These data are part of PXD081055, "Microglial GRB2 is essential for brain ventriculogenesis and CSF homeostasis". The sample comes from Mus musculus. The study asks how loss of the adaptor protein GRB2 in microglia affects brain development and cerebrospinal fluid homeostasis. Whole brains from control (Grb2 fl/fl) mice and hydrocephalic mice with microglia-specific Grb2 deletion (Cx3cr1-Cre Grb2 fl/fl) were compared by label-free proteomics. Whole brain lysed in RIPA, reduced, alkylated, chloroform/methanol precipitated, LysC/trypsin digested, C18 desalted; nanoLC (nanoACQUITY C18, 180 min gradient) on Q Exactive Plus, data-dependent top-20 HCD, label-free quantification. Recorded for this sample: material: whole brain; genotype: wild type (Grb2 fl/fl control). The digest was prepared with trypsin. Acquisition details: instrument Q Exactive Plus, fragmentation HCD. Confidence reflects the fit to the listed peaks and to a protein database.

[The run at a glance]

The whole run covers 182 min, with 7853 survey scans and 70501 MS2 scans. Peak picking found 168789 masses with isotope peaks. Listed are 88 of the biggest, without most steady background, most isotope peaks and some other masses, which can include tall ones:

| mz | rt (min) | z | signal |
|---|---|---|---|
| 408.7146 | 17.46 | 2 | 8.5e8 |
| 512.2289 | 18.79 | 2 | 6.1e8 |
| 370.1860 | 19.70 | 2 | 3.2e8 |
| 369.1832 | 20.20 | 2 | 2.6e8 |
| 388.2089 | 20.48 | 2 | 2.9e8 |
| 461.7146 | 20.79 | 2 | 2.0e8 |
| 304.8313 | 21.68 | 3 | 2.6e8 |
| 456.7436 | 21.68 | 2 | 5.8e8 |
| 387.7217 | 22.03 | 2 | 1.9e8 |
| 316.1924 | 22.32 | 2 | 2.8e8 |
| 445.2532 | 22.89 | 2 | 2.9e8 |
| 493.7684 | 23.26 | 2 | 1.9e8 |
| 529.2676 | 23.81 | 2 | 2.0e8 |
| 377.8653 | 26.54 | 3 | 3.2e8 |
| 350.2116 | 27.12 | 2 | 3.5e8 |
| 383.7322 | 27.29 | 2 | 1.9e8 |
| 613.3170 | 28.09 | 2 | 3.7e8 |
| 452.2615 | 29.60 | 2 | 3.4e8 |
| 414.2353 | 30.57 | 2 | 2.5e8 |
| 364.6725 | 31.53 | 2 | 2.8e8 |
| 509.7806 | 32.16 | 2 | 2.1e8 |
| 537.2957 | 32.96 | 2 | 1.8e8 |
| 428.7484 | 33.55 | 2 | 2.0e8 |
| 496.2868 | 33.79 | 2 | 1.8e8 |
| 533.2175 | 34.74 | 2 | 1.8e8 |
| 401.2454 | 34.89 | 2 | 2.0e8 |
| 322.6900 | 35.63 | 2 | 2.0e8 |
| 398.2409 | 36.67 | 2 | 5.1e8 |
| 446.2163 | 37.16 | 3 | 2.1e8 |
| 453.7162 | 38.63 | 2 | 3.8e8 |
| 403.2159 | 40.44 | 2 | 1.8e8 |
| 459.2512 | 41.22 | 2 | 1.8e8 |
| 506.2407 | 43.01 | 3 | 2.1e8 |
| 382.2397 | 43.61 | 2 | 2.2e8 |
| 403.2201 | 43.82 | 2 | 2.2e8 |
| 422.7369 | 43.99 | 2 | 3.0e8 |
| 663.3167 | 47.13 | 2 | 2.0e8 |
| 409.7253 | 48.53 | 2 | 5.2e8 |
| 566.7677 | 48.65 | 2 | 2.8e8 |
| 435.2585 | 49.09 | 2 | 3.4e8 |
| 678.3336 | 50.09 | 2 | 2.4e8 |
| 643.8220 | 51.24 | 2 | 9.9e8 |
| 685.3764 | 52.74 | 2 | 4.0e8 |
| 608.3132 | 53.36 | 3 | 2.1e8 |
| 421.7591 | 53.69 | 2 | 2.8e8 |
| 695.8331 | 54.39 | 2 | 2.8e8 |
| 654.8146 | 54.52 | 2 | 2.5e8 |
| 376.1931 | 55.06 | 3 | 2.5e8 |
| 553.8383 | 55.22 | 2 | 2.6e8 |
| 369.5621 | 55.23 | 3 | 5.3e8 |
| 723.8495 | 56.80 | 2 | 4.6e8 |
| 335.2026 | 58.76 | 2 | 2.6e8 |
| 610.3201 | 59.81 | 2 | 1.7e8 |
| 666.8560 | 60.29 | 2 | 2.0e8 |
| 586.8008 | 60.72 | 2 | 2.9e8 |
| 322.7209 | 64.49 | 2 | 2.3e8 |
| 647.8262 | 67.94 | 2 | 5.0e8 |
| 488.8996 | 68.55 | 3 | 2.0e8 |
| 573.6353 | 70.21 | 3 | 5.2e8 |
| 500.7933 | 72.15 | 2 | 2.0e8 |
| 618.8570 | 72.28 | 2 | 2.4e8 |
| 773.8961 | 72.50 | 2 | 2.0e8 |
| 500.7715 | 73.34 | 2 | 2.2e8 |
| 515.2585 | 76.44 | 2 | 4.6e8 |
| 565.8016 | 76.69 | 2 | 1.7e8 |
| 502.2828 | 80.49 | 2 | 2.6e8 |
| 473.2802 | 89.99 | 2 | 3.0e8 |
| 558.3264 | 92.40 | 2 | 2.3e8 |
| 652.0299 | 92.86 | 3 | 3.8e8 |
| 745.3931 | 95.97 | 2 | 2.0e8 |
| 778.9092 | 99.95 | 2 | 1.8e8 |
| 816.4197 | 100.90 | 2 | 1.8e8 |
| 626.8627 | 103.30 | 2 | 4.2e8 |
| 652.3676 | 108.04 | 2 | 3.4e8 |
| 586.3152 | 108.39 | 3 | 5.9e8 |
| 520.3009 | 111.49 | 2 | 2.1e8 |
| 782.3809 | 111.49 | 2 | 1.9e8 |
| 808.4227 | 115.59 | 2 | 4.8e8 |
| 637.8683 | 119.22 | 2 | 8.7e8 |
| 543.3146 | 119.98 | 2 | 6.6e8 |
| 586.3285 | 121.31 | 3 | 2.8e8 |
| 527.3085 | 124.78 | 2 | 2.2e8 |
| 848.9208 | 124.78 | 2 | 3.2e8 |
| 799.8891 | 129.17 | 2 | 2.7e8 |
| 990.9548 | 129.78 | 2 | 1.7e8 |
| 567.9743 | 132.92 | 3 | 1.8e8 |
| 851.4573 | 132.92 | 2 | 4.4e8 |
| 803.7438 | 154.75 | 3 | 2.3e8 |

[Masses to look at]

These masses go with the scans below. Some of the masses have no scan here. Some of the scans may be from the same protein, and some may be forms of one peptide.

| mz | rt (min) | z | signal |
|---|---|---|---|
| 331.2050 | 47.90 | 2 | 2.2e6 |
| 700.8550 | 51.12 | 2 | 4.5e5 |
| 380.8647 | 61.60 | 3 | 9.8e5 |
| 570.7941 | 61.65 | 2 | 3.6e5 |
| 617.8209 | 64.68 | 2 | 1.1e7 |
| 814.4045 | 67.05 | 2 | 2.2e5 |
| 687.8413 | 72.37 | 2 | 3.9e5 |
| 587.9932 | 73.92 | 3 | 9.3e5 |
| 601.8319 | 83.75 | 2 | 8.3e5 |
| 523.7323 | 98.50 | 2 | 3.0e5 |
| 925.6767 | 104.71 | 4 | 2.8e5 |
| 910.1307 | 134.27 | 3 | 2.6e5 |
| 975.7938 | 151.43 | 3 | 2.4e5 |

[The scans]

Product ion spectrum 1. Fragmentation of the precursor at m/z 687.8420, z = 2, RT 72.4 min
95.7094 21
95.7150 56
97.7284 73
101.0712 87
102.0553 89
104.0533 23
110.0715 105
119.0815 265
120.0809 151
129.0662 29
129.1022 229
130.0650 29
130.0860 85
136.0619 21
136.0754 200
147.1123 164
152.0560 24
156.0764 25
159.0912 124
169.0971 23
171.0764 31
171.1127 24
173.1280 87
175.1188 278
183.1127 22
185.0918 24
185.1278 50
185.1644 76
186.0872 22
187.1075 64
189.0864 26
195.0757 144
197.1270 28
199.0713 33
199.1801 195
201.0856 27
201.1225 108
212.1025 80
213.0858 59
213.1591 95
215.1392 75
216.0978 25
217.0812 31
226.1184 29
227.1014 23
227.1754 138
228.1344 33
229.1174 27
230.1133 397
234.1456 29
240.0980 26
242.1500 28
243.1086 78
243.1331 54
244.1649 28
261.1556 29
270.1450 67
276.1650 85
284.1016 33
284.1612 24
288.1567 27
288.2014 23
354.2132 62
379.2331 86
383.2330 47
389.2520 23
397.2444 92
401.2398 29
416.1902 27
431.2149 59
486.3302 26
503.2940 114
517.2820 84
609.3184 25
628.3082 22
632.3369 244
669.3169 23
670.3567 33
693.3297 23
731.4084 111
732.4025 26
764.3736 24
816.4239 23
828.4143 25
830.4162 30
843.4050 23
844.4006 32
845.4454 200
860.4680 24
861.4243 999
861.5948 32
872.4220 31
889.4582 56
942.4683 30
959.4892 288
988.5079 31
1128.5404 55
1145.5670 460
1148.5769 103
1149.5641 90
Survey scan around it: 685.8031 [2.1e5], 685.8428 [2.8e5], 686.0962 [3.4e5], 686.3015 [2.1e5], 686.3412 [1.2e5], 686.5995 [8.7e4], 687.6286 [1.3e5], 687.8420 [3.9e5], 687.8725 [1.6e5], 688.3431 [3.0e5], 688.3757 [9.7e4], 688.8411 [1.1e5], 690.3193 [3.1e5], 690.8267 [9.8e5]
Best hit: TQWNNVENLTR
Probability correct: 0.99
Not ruled out: none found
Fragment annotation: 175.1188 (y1), 276.1650 (y2), 389.2520 (y3), 503.2940 (y4), 632.3369 (y5), 731.4084 (y6), 845.4454 (y7), 959.4892 (y8), 1145.5670 (y9), 230.1133 (b2), 416.1902 (b3), 828.4143 (y7-NH3), 942.4683 (y8-NH3), 1128.5404 (y9-NH3), 628.3082 (y10-H2O++), 212.1025 (b2-H2O), 213.0858 (b2-NH3), 101.0712 (imm. Q), 102.0553 (imm. E), 159.0912 (imm. W)

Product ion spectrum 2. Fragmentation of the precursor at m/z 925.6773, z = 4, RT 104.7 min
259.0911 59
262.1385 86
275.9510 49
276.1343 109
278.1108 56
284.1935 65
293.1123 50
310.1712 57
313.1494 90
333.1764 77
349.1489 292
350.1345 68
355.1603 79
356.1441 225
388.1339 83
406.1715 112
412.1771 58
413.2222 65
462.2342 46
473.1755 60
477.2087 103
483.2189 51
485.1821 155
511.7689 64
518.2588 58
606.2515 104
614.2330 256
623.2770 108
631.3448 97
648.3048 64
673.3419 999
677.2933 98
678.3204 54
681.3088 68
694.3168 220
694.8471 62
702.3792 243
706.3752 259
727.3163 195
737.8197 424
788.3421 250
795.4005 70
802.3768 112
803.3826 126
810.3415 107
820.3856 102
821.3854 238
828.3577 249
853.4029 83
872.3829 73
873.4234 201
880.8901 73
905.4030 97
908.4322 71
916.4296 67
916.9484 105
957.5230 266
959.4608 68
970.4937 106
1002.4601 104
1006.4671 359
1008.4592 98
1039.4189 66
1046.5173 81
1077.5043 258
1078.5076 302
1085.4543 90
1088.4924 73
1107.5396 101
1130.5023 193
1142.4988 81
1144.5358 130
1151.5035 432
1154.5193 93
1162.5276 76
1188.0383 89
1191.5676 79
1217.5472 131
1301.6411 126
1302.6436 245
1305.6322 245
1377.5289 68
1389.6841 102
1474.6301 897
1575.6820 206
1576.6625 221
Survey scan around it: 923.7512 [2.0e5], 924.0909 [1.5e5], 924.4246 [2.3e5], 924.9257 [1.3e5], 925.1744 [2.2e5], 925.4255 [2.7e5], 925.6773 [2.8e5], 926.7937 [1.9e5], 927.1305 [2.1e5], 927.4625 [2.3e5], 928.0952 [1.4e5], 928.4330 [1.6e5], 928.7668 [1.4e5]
Best hit: ILFQEAPNGPGAEAPEEEELTPC[Carbamidomethyl]SQEAEPYTHR via the M+3 peak
Probability correct: 0.85
Not ruled out: none found
Fragment annotation: 413.2222 (y3), 673.3419 (y5), 802.3768 (y6), 873.4234 (y7), 1002.4601 (y8), 1217.5472 (y10), 1474.6301 (y12), 737.8197 (y12++), 1575.6820 (y13), 788.3421 (y13++), 1151.5035 (y19++), 631.3448 (b5), 702.3792 (b6), 970.4937 (b9), 1142.4988 (y19-H2O++), 1107.5396 (b11-NH3), 355.1603 (int PGAE), 356.1441 (int PEE), 388.1339 (int EEE), 473.1755 (int PC[Carbamidomethyl]SQ), 485.1821 (int PEEE), 518.2588 (int LFQE), 727.3163 (int PEEEEL), 803.3826 (y6 M+1)

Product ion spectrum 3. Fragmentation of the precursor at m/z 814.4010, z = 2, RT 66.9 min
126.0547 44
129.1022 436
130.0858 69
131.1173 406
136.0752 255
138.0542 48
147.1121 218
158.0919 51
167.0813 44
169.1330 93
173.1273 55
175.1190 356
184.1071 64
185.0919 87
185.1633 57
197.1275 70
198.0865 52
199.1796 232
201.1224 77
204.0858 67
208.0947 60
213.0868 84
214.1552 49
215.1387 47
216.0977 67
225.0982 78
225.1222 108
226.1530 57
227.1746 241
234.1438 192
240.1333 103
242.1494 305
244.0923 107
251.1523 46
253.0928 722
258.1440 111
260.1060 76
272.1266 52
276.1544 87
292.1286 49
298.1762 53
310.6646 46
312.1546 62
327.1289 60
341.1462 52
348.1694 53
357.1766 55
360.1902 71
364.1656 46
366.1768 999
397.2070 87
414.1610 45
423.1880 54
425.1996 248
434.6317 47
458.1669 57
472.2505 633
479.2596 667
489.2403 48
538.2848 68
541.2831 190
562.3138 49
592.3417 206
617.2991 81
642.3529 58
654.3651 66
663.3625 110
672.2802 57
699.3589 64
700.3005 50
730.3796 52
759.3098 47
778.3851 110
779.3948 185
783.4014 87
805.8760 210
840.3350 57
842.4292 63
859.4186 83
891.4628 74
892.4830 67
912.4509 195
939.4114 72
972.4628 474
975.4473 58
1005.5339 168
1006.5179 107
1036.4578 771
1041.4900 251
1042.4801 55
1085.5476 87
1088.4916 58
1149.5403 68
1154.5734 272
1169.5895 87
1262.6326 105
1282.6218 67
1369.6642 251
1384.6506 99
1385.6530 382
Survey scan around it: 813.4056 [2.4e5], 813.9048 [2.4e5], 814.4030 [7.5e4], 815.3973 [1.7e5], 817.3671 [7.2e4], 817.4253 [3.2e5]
Best hit: DHLLIPVSNSEM[Oxidation]EK
Probability correct: 0.99
Not ruled out: none found
Fragment annotation: 147.1121 (y1), 276.1544 (y2), 423.1880 (y3), 840.3350 (y7), 939.4114 (y8), 1036.4578 (y9), 1149.5403 (y10), 1262.6326 (y11), 253.0928 (b2), 366.1768 (b3), 479.2596 (b4), 592.3417 (b5), 129.1022 (y1-H2O), 130.0858 (y1-NH3), 258.1440 (y2-H2O), 972.4628 (y9-CH4SO), 1085.5476 (y10-CH4SO), 348.1694 (b3-H2O), 225.0982 (a2), 805.8760 (parent-NH3++)

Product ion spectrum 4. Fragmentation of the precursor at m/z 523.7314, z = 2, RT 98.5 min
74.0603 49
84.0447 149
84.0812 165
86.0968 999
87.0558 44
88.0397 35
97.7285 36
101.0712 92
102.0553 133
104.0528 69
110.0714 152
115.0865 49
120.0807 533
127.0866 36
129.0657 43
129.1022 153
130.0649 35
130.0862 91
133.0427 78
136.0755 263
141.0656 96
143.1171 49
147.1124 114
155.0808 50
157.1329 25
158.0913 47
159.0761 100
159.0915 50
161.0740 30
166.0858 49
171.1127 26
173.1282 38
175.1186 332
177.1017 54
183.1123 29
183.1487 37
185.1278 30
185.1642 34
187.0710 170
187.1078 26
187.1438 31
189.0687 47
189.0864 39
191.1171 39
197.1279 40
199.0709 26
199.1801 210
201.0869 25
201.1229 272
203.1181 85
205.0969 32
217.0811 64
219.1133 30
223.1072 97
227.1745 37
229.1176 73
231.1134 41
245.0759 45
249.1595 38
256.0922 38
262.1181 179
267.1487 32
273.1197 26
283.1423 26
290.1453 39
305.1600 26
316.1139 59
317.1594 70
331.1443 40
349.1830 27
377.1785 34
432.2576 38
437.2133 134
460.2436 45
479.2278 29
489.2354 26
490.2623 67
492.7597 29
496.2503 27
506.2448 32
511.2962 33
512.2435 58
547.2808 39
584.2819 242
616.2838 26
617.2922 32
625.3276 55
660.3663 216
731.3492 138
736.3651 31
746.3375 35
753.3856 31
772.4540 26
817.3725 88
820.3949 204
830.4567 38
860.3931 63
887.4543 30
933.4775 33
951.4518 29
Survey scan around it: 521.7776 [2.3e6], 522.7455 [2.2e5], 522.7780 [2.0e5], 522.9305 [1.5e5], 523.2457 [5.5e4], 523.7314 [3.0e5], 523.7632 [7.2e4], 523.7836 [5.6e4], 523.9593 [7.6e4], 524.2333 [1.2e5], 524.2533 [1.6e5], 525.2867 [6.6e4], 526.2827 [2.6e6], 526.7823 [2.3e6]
Best hit: ADEFFFDR
Probability correct: 0.99
Not ruled out: none found
Fragment annotation: 175.1186 (y1), 290.1453 (y2), 437.2133 (y3), 584.2819 (y4), 731.3492 (y5), 860.3931 (y6), 187.0710 (b2), 316.1139 (b3), 158.0913 (y1-NH3), 273.1197 (y2-NH3), 159.0761 (a2), 84.0447 (imm. E-H2O), 88.0397 (imm. D), 102.0553 (imm. E), 120.0807 (imm. F)
Probably mixed in: LLC[Carbamidomethyl]GLLSDR, 2+, precursor 523.79. Ions: 227.1745 (b2), 377.1785 (y3), 490.2623 (y4), 660.3663 (y6), 820.3949 (y7), 933.4775 (y8)

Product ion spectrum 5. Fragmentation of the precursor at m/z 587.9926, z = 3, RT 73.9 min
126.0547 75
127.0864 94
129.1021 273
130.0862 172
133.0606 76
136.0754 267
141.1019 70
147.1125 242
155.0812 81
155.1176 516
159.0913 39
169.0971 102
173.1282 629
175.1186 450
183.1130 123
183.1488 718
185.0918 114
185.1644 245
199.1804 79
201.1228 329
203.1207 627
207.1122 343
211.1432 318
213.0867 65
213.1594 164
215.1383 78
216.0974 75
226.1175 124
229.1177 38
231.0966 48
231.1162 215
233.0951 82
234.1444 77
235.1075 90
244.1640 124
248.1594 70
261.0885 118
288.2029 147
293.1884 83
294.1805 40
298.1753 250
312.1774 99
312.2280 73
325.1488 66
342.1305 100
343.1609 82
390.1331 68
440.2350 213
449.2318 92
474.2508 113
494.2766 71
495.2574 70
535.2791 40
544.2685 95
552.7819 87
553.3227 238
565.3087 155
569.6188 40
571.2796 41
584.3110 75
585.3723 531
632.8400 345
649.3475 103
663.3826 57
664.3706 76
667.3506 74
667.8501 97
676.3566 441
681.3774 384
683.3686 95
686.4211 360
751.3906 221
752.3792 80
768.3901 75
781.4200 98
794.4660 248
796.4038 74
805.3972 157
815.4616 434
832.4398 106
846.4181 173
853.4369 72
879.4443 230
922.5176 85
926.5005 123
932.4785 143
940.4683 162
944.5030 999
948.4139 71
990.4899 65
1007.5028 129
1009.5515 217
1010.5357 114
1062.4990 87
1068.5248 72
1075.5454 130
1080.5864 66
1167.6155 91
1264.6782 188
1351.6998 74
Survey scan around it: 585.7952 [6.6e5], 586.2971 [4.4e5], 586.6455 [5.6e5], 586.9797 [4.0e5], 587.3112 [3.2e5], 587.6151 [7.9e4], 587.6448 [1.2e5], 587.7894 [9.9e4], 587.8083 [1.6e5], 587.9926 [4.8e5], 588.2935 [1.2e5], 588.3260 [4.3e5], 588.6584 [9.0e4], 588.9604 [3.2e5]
Best hit: SIPISPSASQIQIQHR
Probability correct: 0.99
Not ruled out: none found
Fragment annotation: 175.1186 (y1), 312.1774 (y2), 440.2350 (y3), 553.3227 (y4), 681.3774 (y5), 794.4660 (y6), 922.5176 (y7), 1009.5515 (y8), 1080.5864 (y9), 1167.6155 (y10), 584.3110 (y10++), 1264.6782 (y11), 632.8400 (y11++), 1351.6998 (y12), 676.3566 (y12++), 781.4200 (y14++), 201.1228 (b2), 298.1753 (b3), 667.3506 (y12-H2O++), 183.1130 (b2-H2O), 664.3706 (b7-H2O), 173.1282 (a2), 343.1609 (int SPSA), 667.8501 (y12-H2O++ M+1)

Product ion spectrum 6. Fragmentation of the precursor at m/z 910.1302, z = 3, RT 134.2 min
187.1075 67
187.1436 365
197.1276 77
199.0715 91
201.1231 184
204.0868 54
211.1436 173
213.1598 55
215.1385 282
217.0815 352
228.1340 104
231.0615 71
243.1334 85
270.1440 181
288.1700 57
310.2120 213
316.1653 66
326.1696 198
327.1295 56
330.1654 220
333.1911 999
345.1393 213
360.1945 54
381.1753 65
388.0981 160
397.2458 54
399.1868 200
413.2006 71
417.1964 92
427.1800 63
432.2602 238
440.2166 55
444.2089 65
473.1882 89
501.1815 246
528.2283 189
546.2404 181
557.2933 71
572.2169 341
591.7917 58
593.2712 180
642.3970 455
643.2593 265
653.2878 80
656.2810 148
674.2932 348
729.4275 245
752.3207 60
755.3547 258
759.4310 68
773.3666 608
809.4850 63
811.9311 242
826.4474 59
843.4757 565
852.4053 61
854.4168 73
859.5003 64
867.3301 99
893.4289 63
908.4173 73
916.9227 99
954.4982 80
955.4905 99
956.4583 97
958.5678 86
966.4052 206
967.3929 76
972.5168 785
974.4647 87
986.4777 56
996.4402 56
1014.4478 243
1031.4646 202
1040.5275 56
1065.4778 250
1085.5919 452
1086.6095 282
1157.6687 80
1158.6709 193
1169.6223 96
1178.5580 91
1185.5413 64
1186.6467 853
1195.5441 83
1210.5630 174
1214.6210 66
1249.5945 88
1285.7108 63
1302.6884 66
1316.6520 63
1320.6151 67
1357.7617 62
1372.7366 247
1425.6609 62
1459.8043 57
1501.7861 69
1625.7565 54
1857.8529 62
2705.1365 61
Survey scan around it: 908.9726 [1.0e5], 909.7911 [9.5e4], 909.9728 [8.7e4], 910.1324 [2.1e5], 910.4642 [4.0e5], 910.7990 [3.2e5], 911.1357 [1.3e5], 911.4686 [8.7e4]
Best hit: TDLSEQVSNGPVESVTLENSPLVWK
Probability correct: 0.99
Not ruled out: none found
Fragment annotation: 333.1911 (y2), 432.2602 (y3), 642.3970 (y5), 729.4275 (y6), 843.4757 (y7), 972.5168 (y8), 1085.5919 (y9), 1186.6467 (y10), 1285.7108 (y11), 1372.7366 (y12), 1501.7861 (y13), 217.0815 (b2), 330.1654 (b3), 417.1964 (b4), 546.2404 (b5), 674.2932 (b6), 773.3666 (b7), 1031.4646 (b10), 316.1653 (y2-NH3), 826.4474 (y7-NH3), 954.4982 (y8-H2O), 955.4905 (y8-NH3), 1169.6223 (y10-NH3), 199.0715 (b2-H2O), 399.1868 (b4-H2O), 528.2283 (b5-H2O), 656.2810 (b6-H2O), 755.3547 (b7-H2O), 1210.5630 (b12-NH3), 1425.6609 (b14-H2O), 1625.7565 (b16-H2O), 187.1075 (int VS), 187.1436 (int TL-CO), 197.1276 (int PV), 201.1231 (int LS), 211.1436 (int PL), 213.1598 (int LV), 215.1385 (int TL), 228.1340 (int QV), 243.1334 (int LE), 310.2120 (int PLV), 326.1696 (int PVE), 327.1295 (int SEQ-H2O), 345.1393 (int SEQ), 397.2458 (int SPLV), 413.2006 (int PVES), 444.2089 (int SEQV)

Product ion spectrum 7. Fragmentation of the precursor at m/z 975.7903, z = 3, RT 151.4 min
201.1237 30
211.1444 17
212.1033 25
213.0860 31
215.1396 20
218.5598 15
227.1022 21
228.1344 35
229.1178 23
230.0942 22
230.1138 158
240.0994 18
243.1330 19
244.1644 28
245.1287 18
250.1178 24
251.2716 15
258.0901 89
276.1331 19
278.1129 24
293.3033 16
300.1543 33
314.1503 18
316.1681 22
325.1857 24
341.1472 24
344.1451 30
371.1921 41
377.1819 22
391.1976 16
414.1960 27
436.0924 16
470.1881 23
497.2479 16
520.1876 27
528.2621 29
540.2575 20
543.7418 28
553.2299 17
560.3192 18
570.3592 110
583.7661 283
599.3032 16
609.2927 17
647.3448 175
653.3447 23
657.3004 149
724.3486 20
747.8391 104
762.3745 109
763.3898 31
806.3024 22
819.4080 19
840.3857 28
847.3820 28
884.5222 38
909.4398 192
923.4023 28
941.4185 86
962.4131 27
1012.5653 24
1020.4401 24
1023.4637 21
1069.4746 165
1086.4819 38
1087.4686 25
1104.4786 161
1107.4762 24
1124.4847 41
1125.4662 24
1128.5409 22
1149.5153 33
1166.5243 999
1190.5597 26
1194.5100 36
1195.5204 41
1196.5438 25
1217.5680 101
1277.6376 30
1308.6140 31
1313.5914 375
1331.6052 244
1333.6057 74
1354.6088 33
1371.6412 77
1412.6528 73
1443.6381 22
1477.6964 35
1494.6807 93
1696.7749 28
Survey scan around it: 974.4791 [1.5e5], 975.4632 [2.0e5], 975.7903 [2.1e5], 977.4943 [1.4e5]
Best hit: none found

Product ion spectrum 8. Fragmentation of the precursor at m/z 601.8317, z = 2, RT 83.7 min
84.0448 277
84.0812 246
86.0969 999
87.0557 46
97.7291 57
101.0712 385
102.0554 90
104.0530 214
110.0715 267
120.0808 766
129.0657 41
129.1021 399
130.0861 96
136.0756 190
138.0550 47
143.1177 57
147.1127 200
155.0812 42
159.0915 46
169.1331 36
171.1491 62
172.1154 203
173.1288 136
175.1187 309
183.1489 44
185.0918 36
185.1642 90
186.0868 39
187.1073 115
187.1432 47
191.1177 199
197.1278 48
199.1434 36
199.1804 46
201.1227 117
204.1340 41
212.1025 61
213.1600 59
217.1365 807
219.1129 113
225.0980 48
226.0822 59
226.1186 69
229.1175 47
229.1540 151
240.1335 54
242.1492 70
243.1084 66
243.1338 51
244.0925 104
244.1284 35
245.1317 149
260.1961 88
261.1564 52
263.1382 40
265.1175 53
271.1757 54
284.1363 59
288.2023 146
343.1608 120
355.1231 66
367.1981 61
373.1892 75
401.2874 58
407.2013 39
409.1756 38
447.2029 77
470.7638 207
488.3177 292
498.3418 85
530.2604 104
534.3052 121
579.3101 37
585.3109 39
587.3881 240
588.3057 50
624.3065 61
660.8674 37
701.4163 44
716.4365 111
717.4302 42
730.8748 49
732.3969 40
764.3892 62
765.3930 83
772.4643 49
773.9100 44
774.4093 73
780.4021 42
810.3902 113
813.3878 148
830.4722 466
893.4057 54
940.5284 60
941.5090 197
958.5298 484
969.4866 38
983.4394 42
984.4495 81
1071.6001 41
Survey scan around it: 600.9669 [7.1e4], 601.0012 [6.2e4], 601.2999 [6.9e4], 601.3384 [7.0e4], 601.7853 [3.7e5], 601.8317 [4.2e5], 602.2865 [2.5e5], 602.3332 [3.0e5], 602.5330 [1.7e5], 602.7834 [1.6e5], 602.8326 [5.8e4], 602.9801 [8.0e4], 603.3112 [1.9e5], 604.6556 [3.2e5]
Best hit: MLQNLVSEIR
Probability correct: 0.99
Not ruled out: none found
Fragment annotation: 175.1187 (y1), 288.2023 (y2), 830.4722 (y7), 958.5298 (y8), 245.1317 (b2), 373.1892 (b3), 271.1757 (y2-NH3), 940.5284 (y8-H2O), 941.5090 (y8-NH3), 470.7638 (y8-H2O++), 217.1365 (a2), 84.0448 (imm. E-H2O), 86.0969 (imm. L/I), 87.0557 (imm. N), 101.0712 (imm. Q), 102.0554 (imm. E), 104.0530 (imm. M)

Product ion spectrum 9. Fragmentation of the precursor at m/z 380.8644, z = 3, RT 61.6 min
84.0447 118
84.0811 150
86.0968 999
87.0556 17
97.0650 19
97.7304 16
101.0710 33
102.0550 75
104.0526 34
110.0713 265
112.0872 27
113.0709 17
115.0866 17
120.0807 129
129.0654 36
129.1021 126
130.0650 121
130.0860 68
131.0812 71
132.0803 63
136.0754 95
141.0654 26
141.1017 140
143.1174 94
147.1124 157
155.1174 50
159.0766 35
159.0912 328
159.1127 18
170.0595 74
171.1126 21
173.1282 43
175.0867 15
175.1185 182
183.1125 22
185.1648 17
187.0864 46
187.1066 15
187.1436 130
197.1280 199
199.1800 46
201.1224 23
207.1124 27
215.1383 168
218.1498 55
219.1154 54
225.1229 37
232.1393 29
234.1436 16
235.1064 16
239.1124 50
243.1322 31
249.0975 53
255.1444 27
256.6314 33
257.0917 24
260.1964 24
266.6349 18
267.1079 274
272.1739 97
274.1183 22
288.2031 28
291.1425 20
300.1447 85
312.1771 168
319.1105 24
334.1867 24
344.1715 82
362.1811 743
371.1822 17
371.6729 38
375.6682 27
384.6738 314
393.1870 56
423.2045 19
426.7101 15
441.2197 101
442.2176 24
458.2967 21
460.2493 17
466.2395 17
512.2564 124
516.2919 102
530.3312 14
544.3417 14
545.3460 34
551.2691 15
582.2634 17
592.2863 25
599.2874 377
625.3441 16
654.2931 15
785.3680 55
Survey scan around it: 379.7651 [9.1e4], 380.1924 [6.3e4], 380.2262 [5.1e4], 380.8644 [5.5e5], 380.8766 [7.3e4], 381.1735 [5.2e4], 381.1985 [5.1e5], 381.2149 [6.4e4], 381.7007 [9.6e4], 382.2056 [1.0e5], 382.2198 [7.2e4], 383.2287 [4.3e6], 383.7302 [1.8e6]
Best hit: ELLWSAEHR
Probability correct: 0.99
Not ruled out: none found
Fragment annotation: 175.1185 (y1), 312.1771 (y2), 441.2197 (y3), 512.2564 (y4), 256.6314 (y4++), 599.2874 (y5), 300.1447 (y5++), 785.3680 (y6), 393.1870 (y6++), 243.1322 (b2), 423.2045 (y3-H2O), 582.2634 (y5-NH3), 291.1425 (y5-H2O++), 384.6738 (y6-NH3++), 225.1229 (b2-H2O), 102.0550 (a1), 215.1383 (a2), 131.0812 (int SA-CO), 141.0654 (int SA-H2O), 159.0766 (int SA), 239.1124 (int EH-CO), 249.0975 (int EH-H2O), 267.1079 (int EH), 274.1183 (int WS), 84.0447 (imm. E-H2O), 86.0968 (imm. L/I), 110.0713 (imm. H), 112.0872 (imm. R-NH3), 159.0912 (imm. W)

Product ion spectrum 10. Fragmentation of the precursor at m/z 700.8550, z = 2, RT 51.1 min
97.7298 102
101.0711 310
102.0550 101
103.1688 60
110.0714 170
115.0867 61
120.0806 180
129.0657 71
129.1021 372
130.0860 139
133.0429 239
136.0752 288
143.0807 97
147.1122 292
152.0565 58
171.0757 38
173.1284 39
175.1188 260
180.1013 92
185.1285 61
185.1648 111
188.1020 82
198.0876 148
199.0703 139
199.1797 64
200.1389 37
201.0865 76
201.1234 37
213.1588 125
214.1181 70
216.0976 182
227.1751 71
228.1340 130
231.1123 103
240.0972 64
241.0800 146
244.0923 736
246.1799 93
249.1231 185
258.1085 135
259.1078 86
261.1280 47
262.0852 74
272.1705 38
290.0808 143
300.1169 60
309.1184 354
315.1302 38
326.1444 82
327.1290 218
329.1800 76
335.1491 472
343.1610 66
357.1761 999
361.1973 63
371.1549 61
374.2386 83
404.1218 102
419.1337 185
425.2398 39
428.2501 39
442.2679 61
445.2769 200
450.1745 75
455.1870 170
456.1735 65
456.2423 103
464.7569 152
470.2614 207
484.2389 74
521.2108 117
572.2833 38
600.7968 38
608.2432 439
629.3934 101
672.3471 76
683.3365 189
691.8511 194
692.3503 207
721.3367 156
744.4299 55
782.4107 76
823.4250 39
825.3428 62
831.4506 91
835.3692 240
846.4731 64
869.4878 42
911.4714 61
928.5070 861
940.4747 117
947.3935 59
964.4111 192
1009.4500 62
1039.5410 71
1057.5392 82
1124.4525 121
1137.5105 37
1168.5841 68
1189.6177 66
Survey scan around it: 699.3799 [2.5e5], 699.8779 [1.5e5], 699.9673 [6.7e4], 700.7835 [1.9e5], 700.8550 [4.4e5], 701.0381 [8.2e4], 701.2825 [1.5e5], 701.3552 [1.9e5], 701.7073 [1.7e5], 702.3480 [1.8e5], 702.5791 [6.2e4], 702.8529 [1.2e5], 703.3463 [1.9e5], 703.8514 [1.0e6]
Best hit: QSQEPSDALAQVK
Probability correct: 0.99
Not ruled out: none found
Fragment annotation: 147.1122 (y1), 246.1799 (y2), 374.2386 (y3), 445.2769 (y4), 629.3934 (y6), 744.4299 (y7), 831.4506 (y8), 928.5070 (y9), 464.7569 (y9++), 1057.5392 (y10), 216.0976 (b2), 129.1021 (y1-H2O), 130.0860 (y1-NH3), 428.2501 (y4-NH3), 911.4714 (y9-NH3), 456.2423 (y9-NH3++), 1039.5410 (y10-H2O), 1168.5841 (y11-NH3), 198.0876 (b2-H2O), 199.0703 (b2-NH3), 326.1444 (b3-H2O), 327.1290 (b3-NH3), 455.1870 (b4-H2O), 456.1735 (b4-NH3), 825.3428 (b8-H2O), 1009.4500 (b10-H2O), 1137.5105 (b11-H2O), 101.0711 (a1), 188.1020 (a2), 691.8511 (parent-H2O++), 692.3503 (parent-NH3++), 300.1169 (int PSD), 371.1549 (int PSDA), 484.2389 (int PSDAL), 102.0550 (imm. E)
Probably mixed in: EFC[Carbamidomethyl]ENLSADC[Carbamidomethyl]R, 2+, precursor 700.78. Ions: 175.1188 (y1), 335.1491 (y2), 450.1745 (y3), 521.2108 (y4), 608.2432 (y5), 835.3692 (y7), 964.4111 (y8)

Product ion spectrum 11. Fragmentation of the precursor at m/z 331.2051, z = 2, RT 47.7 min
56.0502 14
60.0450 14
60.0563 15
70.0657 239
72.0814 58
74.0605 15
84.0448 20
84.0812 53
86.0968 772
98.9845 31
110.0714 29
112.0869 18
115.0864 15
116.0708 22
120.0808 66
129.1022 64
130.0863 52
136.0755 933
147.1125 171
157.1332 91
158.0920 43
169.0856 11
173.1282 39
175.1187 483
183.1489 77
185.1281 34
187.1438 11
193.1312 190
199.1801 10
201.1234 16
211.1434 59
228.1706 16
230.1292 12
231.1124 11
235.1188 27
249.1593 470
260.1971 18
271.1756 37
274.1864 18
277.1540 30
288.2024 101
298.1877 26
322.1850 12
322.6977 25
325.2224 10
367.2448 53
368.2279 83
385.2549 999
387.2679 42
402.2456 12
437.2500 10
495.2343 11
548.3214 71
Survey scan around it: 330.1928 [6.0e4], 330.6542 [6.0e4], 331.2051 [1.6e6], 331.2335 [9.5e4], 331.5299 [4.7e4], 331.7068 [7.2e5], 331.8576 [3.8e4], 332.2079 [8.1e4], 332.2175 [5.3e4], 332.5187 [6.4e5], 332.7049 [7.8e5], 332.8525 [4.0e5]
Best hit: unassigned

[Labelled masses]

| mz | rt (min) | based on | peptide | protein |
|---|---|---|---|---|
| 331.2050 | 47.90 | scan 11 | no label | - |
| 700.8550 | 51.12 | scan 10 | QSQEPSDALAQVK | Arfgef3 |
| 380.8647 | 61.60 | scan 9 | ELLWSAEHR | Pex5l |
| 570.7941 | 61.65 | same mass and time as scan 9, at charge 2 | ELLWSAEHR | Pex5l |
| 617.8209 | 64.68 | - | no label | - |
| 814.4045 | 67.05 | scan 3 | DHLLIPVSNSEM[Oxidation]EK | Ddah1 |
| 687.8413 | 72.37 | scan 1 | TQWNNVENLTR | Nectin3 |
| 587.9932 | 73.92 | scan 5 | SIPISPSASQIQIQHR | Sik3 |
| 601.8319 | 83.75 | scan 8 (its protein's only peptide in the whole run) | MLQNLVSEIR | Or10al2 (rests on one peptide) |
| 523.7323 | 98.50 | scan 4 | ADEFFFDR | Kcnc1 |
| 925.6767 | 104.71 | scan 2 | ILFQEAPNGPGAEAPEEEELTPC[Carbamidomethyl]SQEAEPYTHR via the M+3 peak | Taok2 (or a close relative) |
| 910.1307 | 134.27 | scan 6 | TDLSEQVSNGPVESVTLENSPLVWK | Strn4 |
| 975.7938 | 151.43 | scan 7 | no label | - |